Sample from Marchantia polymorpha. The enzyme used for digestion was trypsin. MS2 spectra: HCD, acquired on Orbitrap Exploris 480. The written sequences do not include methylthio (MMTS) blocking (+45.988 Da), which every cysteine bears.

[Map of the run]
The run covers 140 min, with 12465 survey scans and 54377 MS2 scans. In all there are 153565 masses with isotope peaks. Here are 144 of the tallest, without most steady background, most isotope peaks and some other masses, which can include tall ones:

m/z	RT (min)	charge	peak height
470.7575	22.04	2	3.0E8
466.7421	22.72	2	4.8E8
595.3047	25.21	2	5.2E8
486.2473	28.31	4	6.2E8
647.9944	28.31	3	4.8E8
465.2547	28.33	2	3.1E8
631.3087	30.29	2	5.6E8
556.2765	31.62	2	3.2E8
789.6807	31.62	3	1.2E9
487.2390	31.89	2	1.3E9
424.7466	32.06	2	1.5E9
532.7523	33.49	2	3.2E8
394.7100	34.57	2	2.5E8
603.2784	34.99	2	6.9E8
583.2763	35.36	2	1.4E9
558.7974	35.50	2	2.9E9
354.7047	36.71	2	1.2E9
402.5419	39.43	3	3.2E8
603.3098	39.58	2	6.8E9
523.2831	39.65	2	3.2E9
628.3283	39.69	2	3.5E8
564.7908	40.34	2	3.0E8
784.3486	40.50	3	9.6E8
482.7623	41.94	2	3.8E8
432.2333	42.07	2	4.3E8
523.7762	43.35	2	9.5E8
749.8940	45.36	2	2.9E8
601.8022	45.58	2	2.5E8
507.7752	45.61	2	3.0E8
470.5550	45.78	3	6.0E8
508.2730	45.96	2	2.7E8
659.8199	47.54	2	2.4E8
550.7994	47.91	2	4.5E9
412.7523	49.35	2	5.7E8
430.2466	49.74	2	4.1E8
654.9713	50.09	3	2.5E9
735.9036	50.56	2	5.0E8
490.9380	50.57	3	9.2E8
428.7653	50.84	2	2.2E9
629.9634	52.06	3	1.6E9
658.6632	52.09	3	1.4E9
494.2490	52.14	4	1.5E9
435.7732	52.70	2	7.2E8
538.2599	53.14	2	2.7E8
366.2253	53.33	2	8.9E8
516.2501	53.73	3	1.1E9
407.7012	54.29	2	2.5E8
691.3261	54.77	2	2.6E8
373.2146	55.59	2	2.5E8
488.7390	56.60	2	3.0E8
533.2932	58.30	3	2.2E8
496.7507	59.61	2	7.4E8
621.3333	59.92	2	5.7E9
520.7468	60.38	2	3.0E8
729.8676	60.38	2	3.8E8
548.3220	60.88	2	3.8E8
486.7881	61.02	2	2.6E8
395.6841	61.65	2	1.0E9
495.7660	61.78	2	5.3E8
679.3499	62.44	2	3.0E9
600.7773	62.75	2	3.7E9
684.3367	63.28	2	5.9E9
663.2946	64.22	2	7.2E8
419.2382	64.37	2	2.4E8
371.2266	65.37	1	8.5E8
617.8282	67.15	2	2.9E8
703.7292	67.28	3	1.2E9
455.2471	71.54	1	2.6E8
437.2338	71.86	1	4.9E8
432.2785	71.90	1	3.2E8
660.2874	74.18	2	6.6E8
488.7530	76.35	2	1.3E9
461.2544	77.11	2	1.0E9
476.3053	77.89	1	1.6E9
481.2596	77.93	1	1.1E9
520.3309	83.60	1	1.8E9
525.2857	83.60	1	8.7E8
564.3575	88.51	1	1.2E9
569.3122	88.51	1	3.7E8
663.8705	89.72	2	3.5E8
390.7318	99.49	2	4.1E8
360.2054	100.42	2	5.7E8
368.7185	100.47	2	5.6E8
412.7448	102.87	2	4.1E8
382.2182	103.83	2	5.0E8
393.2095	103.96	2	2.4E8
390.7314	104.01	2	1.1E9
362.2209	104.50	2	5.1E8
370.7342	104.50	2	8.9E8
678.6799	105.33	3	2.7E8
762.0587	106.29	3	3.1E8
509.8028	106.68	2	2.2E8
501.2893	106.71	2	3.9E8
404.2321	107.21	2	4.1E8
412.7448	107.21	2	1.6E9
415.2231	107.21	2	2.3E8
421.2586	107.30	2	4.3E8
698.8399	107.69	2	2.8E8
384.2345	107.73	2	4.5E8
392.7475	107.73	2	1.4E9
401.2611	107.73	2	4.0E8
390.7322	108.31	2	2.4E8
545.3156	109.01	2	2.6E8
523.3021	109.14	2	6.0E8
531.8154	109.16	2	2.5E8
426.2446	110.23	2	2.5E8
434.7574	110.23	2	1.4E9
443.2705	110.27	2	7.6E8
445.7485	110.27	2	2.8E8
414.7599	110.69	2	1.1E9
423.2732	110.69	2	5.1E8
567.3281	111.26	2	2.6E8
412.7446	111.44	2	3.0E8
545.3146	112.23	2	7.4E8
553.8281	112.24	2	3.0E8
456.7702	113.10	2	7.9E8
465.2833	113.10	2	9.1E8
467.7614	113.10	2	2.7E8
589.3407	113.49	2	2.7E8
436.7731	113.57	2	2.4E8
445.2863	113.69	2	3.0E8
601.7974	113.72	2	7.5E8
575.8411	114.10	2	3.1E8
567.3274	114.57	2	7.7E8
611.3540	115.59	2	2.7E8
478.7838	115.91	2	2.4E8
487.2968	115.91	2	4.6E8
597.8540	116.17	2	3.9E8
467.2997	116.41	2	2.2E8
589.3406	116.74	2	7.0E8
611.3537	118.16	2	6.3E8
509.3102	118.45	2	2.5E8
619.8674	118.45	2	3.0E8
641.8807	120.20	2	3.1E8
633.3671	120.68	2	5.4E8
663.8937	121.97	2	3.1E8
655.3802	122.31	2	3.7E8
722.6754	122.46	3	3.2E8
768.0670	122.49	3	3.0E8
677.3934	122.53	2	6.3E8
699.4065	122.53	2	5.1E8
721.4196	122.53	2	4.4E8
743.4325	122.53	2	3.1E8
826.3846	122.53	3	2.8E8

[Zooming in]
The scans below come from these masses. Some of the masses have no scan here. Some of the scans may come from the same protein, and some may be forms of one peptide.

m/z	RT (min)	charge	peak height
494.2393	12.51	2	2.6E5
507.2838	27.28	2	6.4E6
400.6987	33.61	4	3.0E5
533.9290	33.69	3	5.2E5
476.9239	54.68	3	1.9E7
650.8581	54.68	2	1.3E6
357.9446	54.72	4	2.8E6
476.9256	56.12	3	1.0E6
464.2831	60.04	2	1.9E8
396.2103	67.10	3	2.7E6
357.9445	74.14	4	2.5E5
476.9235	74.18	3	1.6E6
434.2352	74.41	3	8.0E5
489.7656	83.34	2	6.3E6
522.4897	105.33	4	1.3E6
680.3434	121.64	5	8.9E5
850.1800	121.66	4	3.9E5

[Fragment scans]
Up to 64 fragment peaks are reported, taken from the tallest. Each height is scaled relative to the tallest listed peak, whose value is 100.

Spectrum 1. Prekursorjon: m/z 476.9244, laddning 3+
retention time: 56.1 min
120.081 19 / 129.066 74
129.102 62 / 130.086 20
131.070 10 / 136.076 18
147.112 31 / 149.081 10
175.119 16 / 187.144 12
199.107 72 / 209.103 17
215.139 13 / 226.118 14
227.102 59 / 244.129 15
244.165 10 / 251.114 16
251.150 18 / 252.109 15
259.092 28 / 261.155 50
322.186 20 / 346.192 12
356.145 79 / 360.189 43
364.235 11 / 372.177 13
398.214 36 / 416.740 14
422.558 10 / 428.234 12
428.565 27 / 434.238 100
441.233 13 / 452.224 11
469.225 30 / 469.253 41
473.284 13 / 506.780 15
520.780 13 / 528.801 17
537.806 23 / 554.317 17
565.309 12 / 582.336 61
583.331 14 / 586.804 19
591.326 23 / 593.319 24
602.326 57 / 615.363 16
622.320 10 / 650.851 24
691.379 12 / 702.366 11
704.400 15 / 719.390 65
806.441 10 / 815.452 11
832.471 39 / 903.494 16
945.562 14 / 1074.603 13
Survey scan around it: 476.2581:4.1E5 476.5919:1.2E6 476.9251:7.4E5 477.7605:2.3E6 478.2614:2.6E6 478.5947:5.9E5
Best match: GAPEEILHLAHNK - very high
Matched peaks:
- y(11)(3+), 434.24
- int. PEE, 356.15
- b(2), 129.07
- int. PE-28, 199.11
- y(6), 719.39
- y(1)-18, 129.10
- y(5), 582.34
- int. PE, 227.10
- y(10)(2+), 602.33
- y(2), 261.16
- y(4), 469.25
- y(7), 832.47
- y(3), 398.21
- y(1), 147.11
- int. PEEI, 469.23
- int. EE, 259.09
- y(11)(2+), 650.85
- y(10)-18(2+), 593.32
- y(9)(2+), 537.81
- int. HLA, 322.19
- y(1)-17, 130.09
- int. LH, 251.15
- y(9)-18(2+), 528.80
- int. AH, 209.10
- int. HN, 252.11
- y(2)-17, 244.13
- y(7)(2+), 416.74
- b(3), 226.12
- y(8), 945.56
- y(8)(2+), 473.28
- int. EEI, 372.18
- y(9), 1074.60
- y(5)-17, 565.31
- y(6)-17, 702.37
- y(4)-17, 452.22
- int. ILH, 364.24
- y(7)-17, 815.45

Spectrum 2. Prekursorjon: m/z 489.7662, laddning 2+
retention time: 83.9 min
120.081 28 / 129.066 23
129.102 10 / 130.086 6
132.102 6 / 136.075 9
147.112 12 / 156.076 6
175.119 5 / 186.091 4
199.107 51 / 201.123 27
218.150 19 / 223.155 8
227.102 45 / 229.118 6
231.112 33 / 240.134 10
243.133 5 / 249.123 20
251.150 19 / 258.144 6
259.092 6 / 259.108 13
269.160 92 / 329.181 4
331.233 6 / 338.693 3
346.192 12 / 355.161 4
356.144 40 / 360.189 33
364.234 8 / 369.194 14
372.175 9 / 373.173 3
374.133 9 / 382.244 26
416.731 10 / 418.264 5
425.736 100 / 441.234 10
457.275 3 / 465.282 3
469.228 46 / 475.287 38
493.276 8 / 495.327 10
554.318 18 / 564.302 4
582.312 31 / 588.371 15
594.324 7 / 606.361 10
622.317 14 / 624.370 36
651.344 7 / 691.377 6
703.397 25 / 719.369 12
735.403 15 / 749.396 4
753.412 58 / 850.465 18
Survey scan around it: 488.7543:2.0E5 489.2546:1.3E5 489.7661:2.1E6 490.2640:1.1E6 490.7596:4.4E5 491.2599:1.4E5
Against scan 1, this peptide measures about 450.23 Da lighter. Shared peaks include that scan's b(2). Shifted by that mass: scan 1's y(5) to 132.10 (y(1) here), y(6) to 269.16 (y(2) here), y(7) to 382.24 (y(3) here), y(8) to 495.33 (y(4) here), y(9) to 624.37 (y(5) here).
Best match: GAPEEILHL - very high
Matched peaks:
- y(7)(2+), 425.74
- y(2), 269.16
- y(6), 753.41
- int. PEEI, 469.23
- int. PEE, 356.14
- y(5), 624.37
- int. PEEIL, 582.31
- y(3), 382.24
- b(2), 129.07
- y(2)-18, 251.15
- y(7), 850.47
- y(6)-18, 735.40
- int. PEEILH, 719.37
- y(4), 495.33
- y(5)-18, 606.36
- y(7)-18(2+), 416.73
- int. EEI, 372.18
- int. EILH, 493.28
- y(3)-18, 364.23
- y(1), 132.10
- b(4), 355.16

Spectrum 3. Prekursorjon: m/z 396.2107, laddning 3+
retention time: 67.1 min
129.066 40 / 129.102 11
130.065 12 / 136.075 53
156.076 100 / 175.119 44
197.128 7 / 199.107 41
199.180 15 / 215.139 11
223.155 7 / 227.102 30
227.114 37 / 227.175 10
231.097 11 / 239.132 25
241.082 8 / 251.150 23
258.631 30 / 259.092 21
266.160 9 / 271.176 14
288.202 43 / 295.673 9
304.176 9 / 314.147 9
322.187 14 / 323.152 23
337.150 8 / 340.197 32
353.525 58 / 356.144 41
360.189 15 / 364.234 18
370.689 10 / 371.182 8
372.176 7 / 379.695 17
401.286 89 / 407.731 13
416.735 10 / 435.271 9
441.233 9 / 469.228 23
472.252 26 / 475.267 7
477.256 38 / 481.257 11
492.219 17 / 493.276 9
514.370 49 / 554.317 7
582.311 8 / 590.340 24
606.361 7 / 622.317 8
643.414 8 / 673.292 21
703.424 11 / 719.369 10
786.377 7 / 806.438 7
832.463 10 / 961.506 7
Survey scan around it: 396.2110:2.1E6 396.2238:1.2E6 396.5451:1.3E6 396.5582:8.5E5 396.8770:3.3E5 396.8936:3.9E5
Against scan 2, this peptide measures about 208.09 Da heavier. Recurring here: scan 2's b(2). Shifted by that mass: that scan's y(1) to 340.20 (y(3) here), y(2) to 477.26 (y(4) here), y(3) to 590.34 (y(5) here), y(4) to 703.42 (y(6) here), y(5) to 832.46 (y(7) here).
Best match: GAPEEILHLAH - very high
Matched peaks:
- y(1), 156.08
- y(9)(3+), 353.53
- int. PEE, 356.14
- b(2), 129.07
- y(4), 477.26
- y(2), 227.11
- y(3), 340.20
- y(8)-18(2+), 472.25
- y(4)(2+), 239.13
- y(5), 590.34
- int. PEEI, 469.23
- int. ILH, 364.23
- y(3)-18, 322.19
- y(7)-18(2+), 407.73
- y(6), 703.42
- y(8)(2+), 481.26
- int. PEEILH, 719.37
- y(7)(2+), 416.74
- y(7), 832.46
- int. LHLA, 435.27
- y(5)(2+), 295.67
- int. EILH, 493.28
- int. PEEIL, 582.31
- b(4)-18, 337.15
- int. EEI, 372.18
- y(8), 961.51

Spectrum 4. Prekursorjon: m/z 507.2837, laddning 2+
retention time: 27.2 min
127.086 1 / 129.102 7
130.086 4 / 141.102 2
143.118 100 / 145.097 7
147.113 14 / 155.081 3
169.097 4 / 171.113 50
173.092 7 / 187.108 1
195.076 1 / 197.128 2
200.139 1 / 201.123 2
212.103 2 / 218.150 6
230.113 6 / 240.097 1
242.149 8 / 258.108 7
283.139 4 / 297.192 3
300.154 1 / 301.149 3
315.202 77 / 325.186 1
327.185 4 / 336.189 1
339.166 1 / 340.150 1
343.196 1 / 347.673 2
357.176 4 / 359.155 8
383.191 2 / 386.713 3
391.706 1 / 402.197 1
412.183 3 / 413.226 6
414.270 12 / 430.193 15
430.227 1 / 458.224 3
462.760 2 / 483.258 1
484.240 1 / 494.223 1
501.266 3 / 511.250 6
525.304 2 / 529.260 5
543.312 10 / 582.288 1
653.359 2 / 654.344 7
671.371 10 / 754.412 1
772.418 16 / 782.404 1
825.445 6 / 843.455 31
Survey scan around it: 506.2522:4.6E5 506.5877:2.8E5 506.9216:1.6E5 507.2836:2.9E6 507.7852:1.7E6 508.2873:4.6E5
Best match: AVATQEVPAK - very high
Matched peaks:
- a(2), 143.12
- y(3), 315.20
- b(2), 171.11
- y(8), 843.46
- y(7), 772.42
- int. ATQE, 430.19
- y(1), 147.11
- y(4), 414.27
- y(6), 671.37
- y(5), 543.31
- b(3), 242.15
- int. TQE, 359.16
- y(6)-17, 654.34
- int. AT, 173.09
- y(1)-18, 129.10
- int. QE, 258.11
- int. AT-28, 145.10
- int. TQ, 230.11
- y(2), 218.15
- y(8)-18, 825.45
- y(8)-18(2+), 413.23
- int. QEV, 357.18
- y(1)-17, 130.09
- int. PA, 169.10
- int. ATQ-18, 283.14
- y(6)-18(2+), 327.19
- y(3)-18, 297.19
- y(7)(2+), 386.71
- int. TQEV, 458.22
- int. AT-18, 155.08
- int. ATQ, 301.15
- int. VP, 197.13
- y(9)-18(2+), 462.76
- int. PA-28, 141.10
- y(6)-18, 653.36
- int. TQ-18, 212.10
- y(2)-17, 201.12
- y(5)-18, 525.30
- int. QE-18, 240.10
- b(4)-18, 325.19
- b(4), 343.20
- y(2)-18, 200.14
- int. QEV-18, 339.17
- y(6)(2+), 336.19
- y(7)-18, 754.41
- b(6)-18, 582.29

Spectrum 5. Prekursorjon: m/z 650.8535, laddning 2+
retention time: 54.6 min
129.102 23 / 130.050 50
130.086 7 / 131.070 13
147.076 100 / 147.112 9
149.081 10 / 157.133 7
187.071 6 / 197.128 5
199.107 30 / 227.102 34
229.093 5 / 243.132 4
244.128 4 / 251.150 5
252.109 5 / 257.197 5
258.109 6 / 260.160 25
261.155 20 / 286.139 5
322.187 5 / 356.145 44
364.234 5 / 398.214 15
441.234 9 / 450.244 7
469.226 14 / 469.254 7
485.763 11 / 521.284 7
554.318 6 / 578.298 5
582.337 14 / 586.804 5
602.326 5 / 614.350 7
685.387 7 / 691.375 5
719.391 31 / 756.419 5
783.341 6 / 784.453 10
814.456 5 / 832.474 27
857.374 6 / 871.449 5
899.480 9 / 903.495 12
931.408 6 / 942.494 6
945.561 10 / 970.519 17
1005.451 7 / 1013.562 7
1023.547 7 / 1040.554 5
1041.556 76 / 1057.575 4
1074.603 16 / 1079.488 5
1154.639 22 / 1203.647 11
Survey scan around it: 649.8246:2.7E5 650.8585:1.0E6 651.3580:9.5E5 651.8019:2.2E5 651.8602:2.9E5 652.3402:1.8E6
Against scan 1, this peptide measures about 128.06 Da lighter. Shared peaks include that scan's y(3), y(4), y(5), y(6), y(7), y(8), y(9) and y(10)(2+).
Best match: PEEILHLAHNK - very high
Matched peaks:
- b(3), 356.15
- b(2), 227.10
- y(6), 719.39
- a(2), 199.11
- y(7), 832.47
- y(1)-18, 129.10
- y(2), 261.16
- y(9), 1074.60
- y(3), 398.21
- b(4), 469.23
- y(5), 582.34
- b(8), 903.50
- y(10), 1203.65
- y(8), 945.56
- y(1), 147.11
- a(4), 441.23
- y(4), 469.25
- y(1)-17, 130.09
- int. HLA, 322.19
- int. ILH, 364.23
- y(10)(2+), 602.33
- b(9), 1040.55
- y(9)-17, 1057.58
- y(2)-17, 244.13

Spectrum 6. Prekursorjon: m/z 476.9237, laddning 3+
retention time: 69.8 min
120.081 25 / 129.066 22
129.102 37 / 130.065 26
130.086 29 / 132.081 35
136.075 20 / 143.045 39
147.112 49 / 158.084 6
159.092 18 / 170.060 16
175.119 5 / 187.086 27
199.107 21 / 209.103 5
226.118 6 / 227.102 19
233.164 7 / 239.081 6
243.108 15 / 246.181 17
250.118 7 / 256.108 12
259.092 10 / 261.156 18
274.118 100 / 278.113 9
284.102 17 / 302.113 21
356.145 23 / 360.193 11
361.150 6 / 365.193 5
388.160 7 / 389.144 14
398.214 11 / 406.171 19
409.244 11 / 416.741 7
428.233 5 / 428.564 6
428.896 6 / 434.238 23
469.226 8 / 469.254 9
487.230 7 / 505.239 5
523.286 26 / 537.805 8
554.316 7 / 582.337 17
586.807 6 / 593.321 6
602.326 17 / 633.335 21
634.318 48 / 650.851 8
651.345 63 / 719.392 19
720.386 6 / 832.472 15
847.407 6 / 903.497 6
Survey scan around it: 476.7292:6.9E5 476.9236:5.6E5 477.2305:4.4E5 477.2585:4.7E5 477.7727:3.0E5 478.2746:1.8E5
Same precursor as scan 1, but 14 min later. Shared peaks include that scan's y(5), y(6), y(7), y(7)(2+), y(9)(2+), y(10)(2+), y(11)(2+) and y(11)(3+).
Best match: GAPEEILHLAHNK - very high
Matched peaks:
- y(1), 147.11
- y(1)-18, 129.10
- y(1)-17, 130.09
- y(11)(3+), 434.24
- int. PEE, 356.15
- b(2), 129.07
- y(6), 719.39
- y(2), 261.16
- y(10)(2+), 602.33
- y(5), 582.34
- y(7), 832.47
- y(3), 398.21
- y(4), 469.25
- int. PEEI, 469.23
- y(9)(2+), 537.81
- y(11)(2+), 650.85
- y(7)(2+), 416.74
- b(3), 226.12
- y(10)-18(2+), 593.32

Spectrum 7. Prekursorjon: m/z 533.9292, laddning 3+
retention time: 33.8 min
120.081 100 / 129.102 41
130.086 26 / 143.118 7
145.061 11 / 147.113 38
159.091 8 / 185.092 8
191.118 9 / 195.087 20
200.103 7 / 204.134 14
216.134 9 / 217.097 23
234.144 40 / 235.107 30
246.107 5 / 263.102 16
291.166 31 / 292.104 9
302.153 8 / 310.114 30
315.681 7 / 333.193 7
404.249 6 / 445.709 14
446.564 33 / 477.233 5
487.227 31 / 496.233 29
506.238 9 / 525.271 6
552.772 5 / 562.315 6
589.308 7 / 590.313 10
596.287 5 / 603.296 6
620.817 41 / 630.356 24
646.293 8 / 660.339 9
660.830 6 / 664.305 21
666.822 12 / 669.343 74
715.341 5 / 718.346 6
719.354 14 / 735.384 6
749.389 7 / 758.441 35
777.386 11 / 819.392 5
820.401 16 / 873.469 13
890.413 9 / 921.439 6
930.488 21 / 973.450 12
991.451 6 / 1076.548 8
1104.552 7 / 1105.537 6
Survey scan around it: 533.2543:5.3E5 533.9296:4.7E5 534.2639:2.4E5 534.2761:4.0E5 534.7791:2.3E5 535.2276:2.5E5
Best match: FDPPRHDSAETISK - high
Matched peaks:
- immonium F, 120.08
- y(12)(2+), 669.34
- y(1)-18, 129.10
- y(11)(2+), 620.82
- y(2), 234.14
- y(1), 147.11
- y(12)(3+), 446.56
- a(2), 235.11
- y(1)-17, 130.09
- b(2), 263.10
- y(12)-18(2+), 660.34
- y(2)-18, 216.13
- int. PPRHD, 603.30
- y(12)-17(2+), 660.83
- y(7), 735.38
- b(5)-17, 596.29

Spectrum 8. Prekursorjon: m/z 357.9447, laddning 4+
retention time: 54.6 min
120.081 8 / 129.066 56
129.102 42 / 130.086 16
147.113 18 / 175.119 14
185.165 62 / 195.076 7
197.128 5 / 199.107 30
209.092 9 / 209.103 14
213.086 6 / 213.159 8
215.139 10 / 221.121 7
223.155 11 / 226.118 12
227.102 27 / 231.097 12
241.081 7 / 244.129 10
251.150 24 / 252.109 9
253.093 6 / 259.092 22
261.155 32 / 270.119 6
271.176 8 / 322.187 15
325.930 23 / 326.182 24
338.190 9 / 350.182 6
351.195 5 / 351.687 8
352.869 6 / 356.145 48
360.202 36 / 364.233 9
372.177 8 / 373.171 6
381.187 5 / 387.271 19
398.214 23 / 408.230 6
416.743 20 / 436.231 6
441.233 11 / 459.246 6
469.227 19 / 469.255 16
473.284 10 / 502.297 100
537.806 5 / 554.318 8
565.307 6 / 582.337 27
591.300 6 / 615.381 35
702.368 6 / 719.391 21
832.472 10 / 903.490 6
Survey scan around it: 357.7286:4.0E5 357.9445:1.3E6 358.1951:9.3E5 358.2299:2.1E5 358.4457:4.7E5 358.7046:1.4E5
The same neutral mass as scan 6, at another charge, but 15 min earlier. The peaks in common include that scan's y(2), y(3), y(4), y(5), y(6), y(7), y(7)(2+) and y(9)(2+).
Best match: GAPEEILHLAHNK - very high
Matched peaks:
- b(2), 129.07
- int. PEE, 356.15
- y(1)-18, 129.10
- y(6)(2+), 360.20
- y(2), 261.16
- y(5), 582.34
- y(11)(4+) iso1, 326.18
- y(3), 398.21
- y(11)(4+), 325.93
- y(6), 719.39
- y(7)(2+), 416.74
- int. PEEI, 469.23
- y(1), 147.11
- y(1)-17, 130.09
- y(4), 469.26
- int. HLA, 322.19
- b(3), 226.12
- y(7), 832.47
- y(2)-17, 244.13
- y(8)(2+), 473.28
- int. ILH, 364.23
- int. EEI, 372.18
- y(6)-17(2+), 351.69
- y(5)-17, 565.31
- int. HLAH, 459.25
- y(6)-17, 702.37
- y(7)-17(2+), 408.23
- int. LAHN, 436.23
- y(9)(2+), 537.81
- y(3)-17, 381.19

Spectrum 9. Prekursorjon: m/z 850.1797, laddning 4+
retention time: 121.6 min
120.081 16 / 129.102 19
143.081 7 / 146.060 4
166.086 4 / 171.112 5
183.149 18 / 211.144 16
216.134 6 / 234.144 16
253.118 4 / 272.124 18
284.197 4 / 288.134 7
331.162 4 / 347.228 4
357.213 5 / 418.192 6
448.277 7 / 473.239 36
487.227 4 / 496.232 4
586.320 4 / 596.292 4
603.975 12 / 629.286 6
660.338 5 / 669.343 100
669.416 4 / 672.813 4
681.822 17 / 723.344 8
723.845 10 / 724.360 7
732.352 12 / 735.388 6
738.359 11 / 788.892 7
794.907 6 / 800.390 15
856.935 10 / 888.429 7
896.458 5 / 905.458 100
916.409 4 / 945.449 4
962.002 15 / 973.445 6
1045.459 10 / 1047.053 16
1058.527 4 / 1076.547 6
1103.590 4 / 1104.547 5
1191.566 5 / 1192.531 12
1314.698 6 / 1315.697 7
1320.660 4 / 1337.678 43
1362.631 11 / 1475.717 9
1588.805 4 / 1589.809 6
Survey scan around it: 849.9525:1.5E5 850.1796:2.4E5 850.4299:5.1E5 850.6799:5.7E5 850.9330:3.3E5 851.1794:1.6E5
Against scan 7, the neutral mass is about 1797.92 Da heavier. Shared peaks include scan 7's y(2), y(7) and y(12)(2+).
Best match: SKDSPGGPW[+3.9949]EFLGLLPLFDPPRHDSAETISK - high
Matched peaks:
- y(16)(2+), 905.46
- y(12)(2+), 669.34
- y(12), 1337.68
- int. PLFD, 473.24
- y(1)-18, 129.10
- int. LP-28, 183.15
- b(13)(2+), 681.82
- y(2), 234.14
- y(19)(2+), 1047.05
- int. LP, 211.14
- immonium F, 120.08
- y(14)(2+), 800.39
- y(17)(2+), 962.00
- y(16)(3+), 603.98
- b(11), 1192.53
- b(14)(2+), 738.36
- b(13), 1362.63
- b(10), 1045.46
- y(15)(2+), 856.94
- b(14), 1475.72
- int. PW[+3.9949], 288.13
- y(4), 448.28
- b(4), 418.19
- b(2), 216.13
- b(7), 629.29
- y(7), 735.39
- b(15) iso1, 1589.81
- b(15)(2+), 794.91
- y(16)-18(2+), 896.46
- y(12)-18(2+), 660.34
- int. LG, 171.11
- int. LGL, 284.20
- b(13)-18(2+), 672.81
- b(15), 1588.81
- b(9), 916.41
- b(3)(2+), 166.09
- y(12)-17, 1320.66
- y(3), 347.23
- y(20)(2+), 1103.59
- b(3), 331.16

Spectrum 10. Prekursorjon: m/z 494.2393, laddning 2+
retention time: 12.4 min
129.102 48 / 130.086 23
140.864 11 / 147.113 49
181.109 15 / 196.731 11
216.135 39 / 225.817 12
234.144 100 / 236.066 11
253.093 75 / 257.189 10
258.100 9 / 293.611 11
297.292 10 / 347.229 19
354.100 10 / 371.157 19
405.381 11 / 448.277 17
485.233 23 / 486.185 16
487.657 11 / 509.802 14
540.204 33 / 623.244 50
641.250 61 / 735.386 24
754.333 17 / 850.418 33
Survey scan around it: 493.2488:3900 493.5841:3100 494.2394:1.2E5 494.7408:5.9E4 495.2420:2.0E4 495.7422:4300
Relative to scan 7, the neutral mass is about 612.30 Da lighter. Shared peaks include that scan's y(1), y(2) and y(7).
Best match: HDSAETISK - very high
Matched peaks:
- y(2), 234.14
- b(2), 253.09
- b(6), 641.25
- b(6)-18, 623.24
- y(1), 147.11
- y(1)-18, 129.10
- y(2)-18, 216.14
- y(8), 850.42
- b(5), 540.20
- y(7), 735.39
- y(1)-17, 130.09
- parent-18(2+), 485.23
- y(3), 347.23
- b(7), 754.33
- y(4), 448.28

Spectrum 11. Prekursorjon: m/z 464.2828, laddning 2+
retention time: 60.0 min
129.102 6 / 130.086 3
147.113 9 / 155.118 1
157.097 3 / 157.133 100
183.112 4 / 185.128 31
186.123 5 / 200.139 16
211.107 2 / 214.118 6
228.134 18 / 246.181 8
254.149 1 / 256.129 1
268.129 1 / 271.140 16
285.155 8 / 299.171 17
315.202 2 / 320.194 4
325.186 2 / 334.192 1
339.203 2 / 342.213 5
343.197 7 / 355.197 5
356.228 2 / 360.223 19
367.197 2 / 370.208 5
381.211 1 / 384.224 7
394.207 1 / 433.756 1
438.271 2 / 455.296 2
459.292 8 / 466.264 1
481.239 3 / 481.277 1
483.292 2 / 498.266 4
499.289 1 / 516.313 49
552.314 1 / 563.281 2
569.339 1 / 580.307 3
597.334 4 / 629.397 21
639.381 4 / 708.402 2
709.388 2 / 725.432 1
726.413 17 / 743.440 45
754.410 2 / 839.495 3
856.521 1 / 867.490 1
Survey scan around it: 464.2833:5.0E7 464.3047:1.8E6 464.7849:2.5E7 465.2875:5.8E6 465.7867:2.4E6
Best match: ALNLGVNVK - very high
Matched peaks:
- a(2), 157.13
- y(5), 516.31
- y(7), 743.44
- b(2), 185.13
- y(6), 629.40
- y(3), 360.22
- int. LN, 228.13
- y(7)-17, 726.41
- b(3), 299.17
- int. GVN, 271.14
- int. LN-28, 200.14
- y(1), 147.11
- int. NLG, 285.16
- y(2), 246.18
- y(4), 459.29
- y(3)-17, 343.20
- int. NLGV, 384.22
- y(1)-18, 129.10
- int. VN, 214.12
- int. GVNV, 370.21
- y(3)-18, 342.21
- int. VN-28, 186.12
- y(1)-17, 130.09
- int. GV, 157.10
- y(8)-17, 839.50
- y(6)(2+), 315.20
- y(8), 856.52
- y(5)-17, 499.29

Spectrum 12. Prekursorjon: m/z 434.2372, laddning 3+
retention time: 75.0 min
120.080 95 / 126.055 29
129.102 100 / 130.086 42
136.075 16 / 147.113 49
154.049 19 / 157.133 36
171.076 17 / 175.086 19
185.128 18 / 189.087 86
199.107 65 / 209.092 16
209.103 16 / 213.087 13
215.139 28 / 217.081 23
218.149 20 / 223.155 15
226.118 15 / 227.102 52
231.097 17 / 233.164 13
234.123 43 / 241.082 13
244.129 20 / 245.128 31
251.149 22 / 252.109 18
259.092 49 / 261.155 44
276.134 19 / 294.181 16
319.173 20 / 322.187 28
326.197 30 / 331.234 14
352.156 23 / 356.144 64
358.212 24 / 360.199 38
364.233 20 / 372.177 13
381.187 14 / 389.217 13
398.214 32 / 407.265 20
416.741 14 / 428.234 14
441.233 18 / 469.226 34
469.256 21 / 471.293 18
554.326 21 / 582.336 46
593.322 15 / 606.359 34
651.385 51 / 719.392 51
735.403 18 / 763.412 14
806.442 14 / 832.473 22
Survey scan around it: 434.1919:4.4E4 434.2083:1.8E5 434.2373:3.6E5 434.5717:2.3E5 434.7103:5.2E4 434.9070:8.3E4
Same neutral mass as scan 5, in a different charge state, but 20 min later. Recurring here: that scan's b(3), b(4), y(1), y(2), y(3), y(4), y(5) and y(6).
Best match: PEEILHLAHNK - very high
Matched peaks:
- y(1)-18, 129.10
- a(2), 199.11
- b(3), 356.14
- b(2), 227.10
- y(6), 719.39
- y(1), 147.11
- y(5), 582.34
- y(2), 261.16
- y(1)-17, 130.09
- y(6)(2+), 360.20
- b(4), 469.23
- y(3), 398.21
- int. HLA, 322.19
- y(4), 469.26
- y(2)-17, 244.13
- int. ILH, 364.23
- a(4), 441.23
- b(2)-18, 209.09
- y(10)-18(2+), 593.32
- y(3)-17, 381.19
- y(7)(2+), 416.74
- parent-18(3+), 428.23
- int. EEI, 372.18

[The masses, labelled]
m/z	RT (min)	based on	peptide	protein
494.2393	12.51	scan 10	HDSAETISK	Plasma membrane ATPase (A0AAF6B024)
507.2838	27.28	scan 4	AVATQEVPAK	Plasma membrane ATPase (A0AAF6B024)
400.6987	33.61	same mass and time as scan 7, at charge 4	FDPPRHDSAETISK	Plasma membrane ATPase (A0AAF6B024)
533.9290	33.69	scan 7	FDPPRHDSAETISK	Plasma membrane ATPase (A0AAF6B024)
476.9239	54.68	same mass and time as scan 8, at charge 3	GAPEEILHLAHNK	Plasma membrane ATPase (A0AAF6B024)
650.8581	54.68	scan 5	PEEILHLAHNK	Plasma membrane ATPase (A0AAF6B024)
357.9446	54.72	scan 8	GAPEEILHLAHNK	Plasma membrane ATPase (A0AAF6B024)
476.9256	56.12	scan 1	GAPEEILHLAHNK	Plasma membrane ATPase (A0AAF6B024)
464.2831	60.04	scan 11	ALNLGVNVK	Plasma membrane ATPase (A0AAF6B024)
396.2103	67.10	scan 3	GAPEEILHLAH	Plasma membrane ATPase (A0AAF6B024)
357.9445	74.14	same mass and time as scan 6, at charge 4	GAPEEILHLAHNK	Plasma membrane ATPase (A0AAF6B024)
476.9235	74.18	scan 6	GAPEEILHLAHNK	Plasma membrane ATPase (A0AAF6B024)
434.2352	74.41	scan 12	PEEILHLAHNK	Plasma membrane ATPase (A0AAF6B024)
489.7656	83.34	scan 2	GAPEEILHL	Plasma membrane ATPase (A0AAF6B024)
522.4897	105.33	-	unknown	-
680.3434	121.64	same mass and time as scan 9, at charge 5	SKDSPGGPW[+3.9949]EFLGLLPLFDPPRHDSAETISK	Plasma membrane ATPase (A0AAF6B024)
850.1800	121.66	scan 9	SKDSPGGPW[+3.9949]EFLGLLPLFDPPRHDSAETISK	Plasma membrane ATPase (A0AAF6B024)

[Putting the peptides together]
- Scans 1, 2, 3, 4, 5, 6, 7, 8, 9, 10, 11 and 12: 9 peptides of Plasma membrane ATPase (Mp_3g12390, A0AAF6B024). These scans cover residues 428-440 and 463-512 of its 952 residues.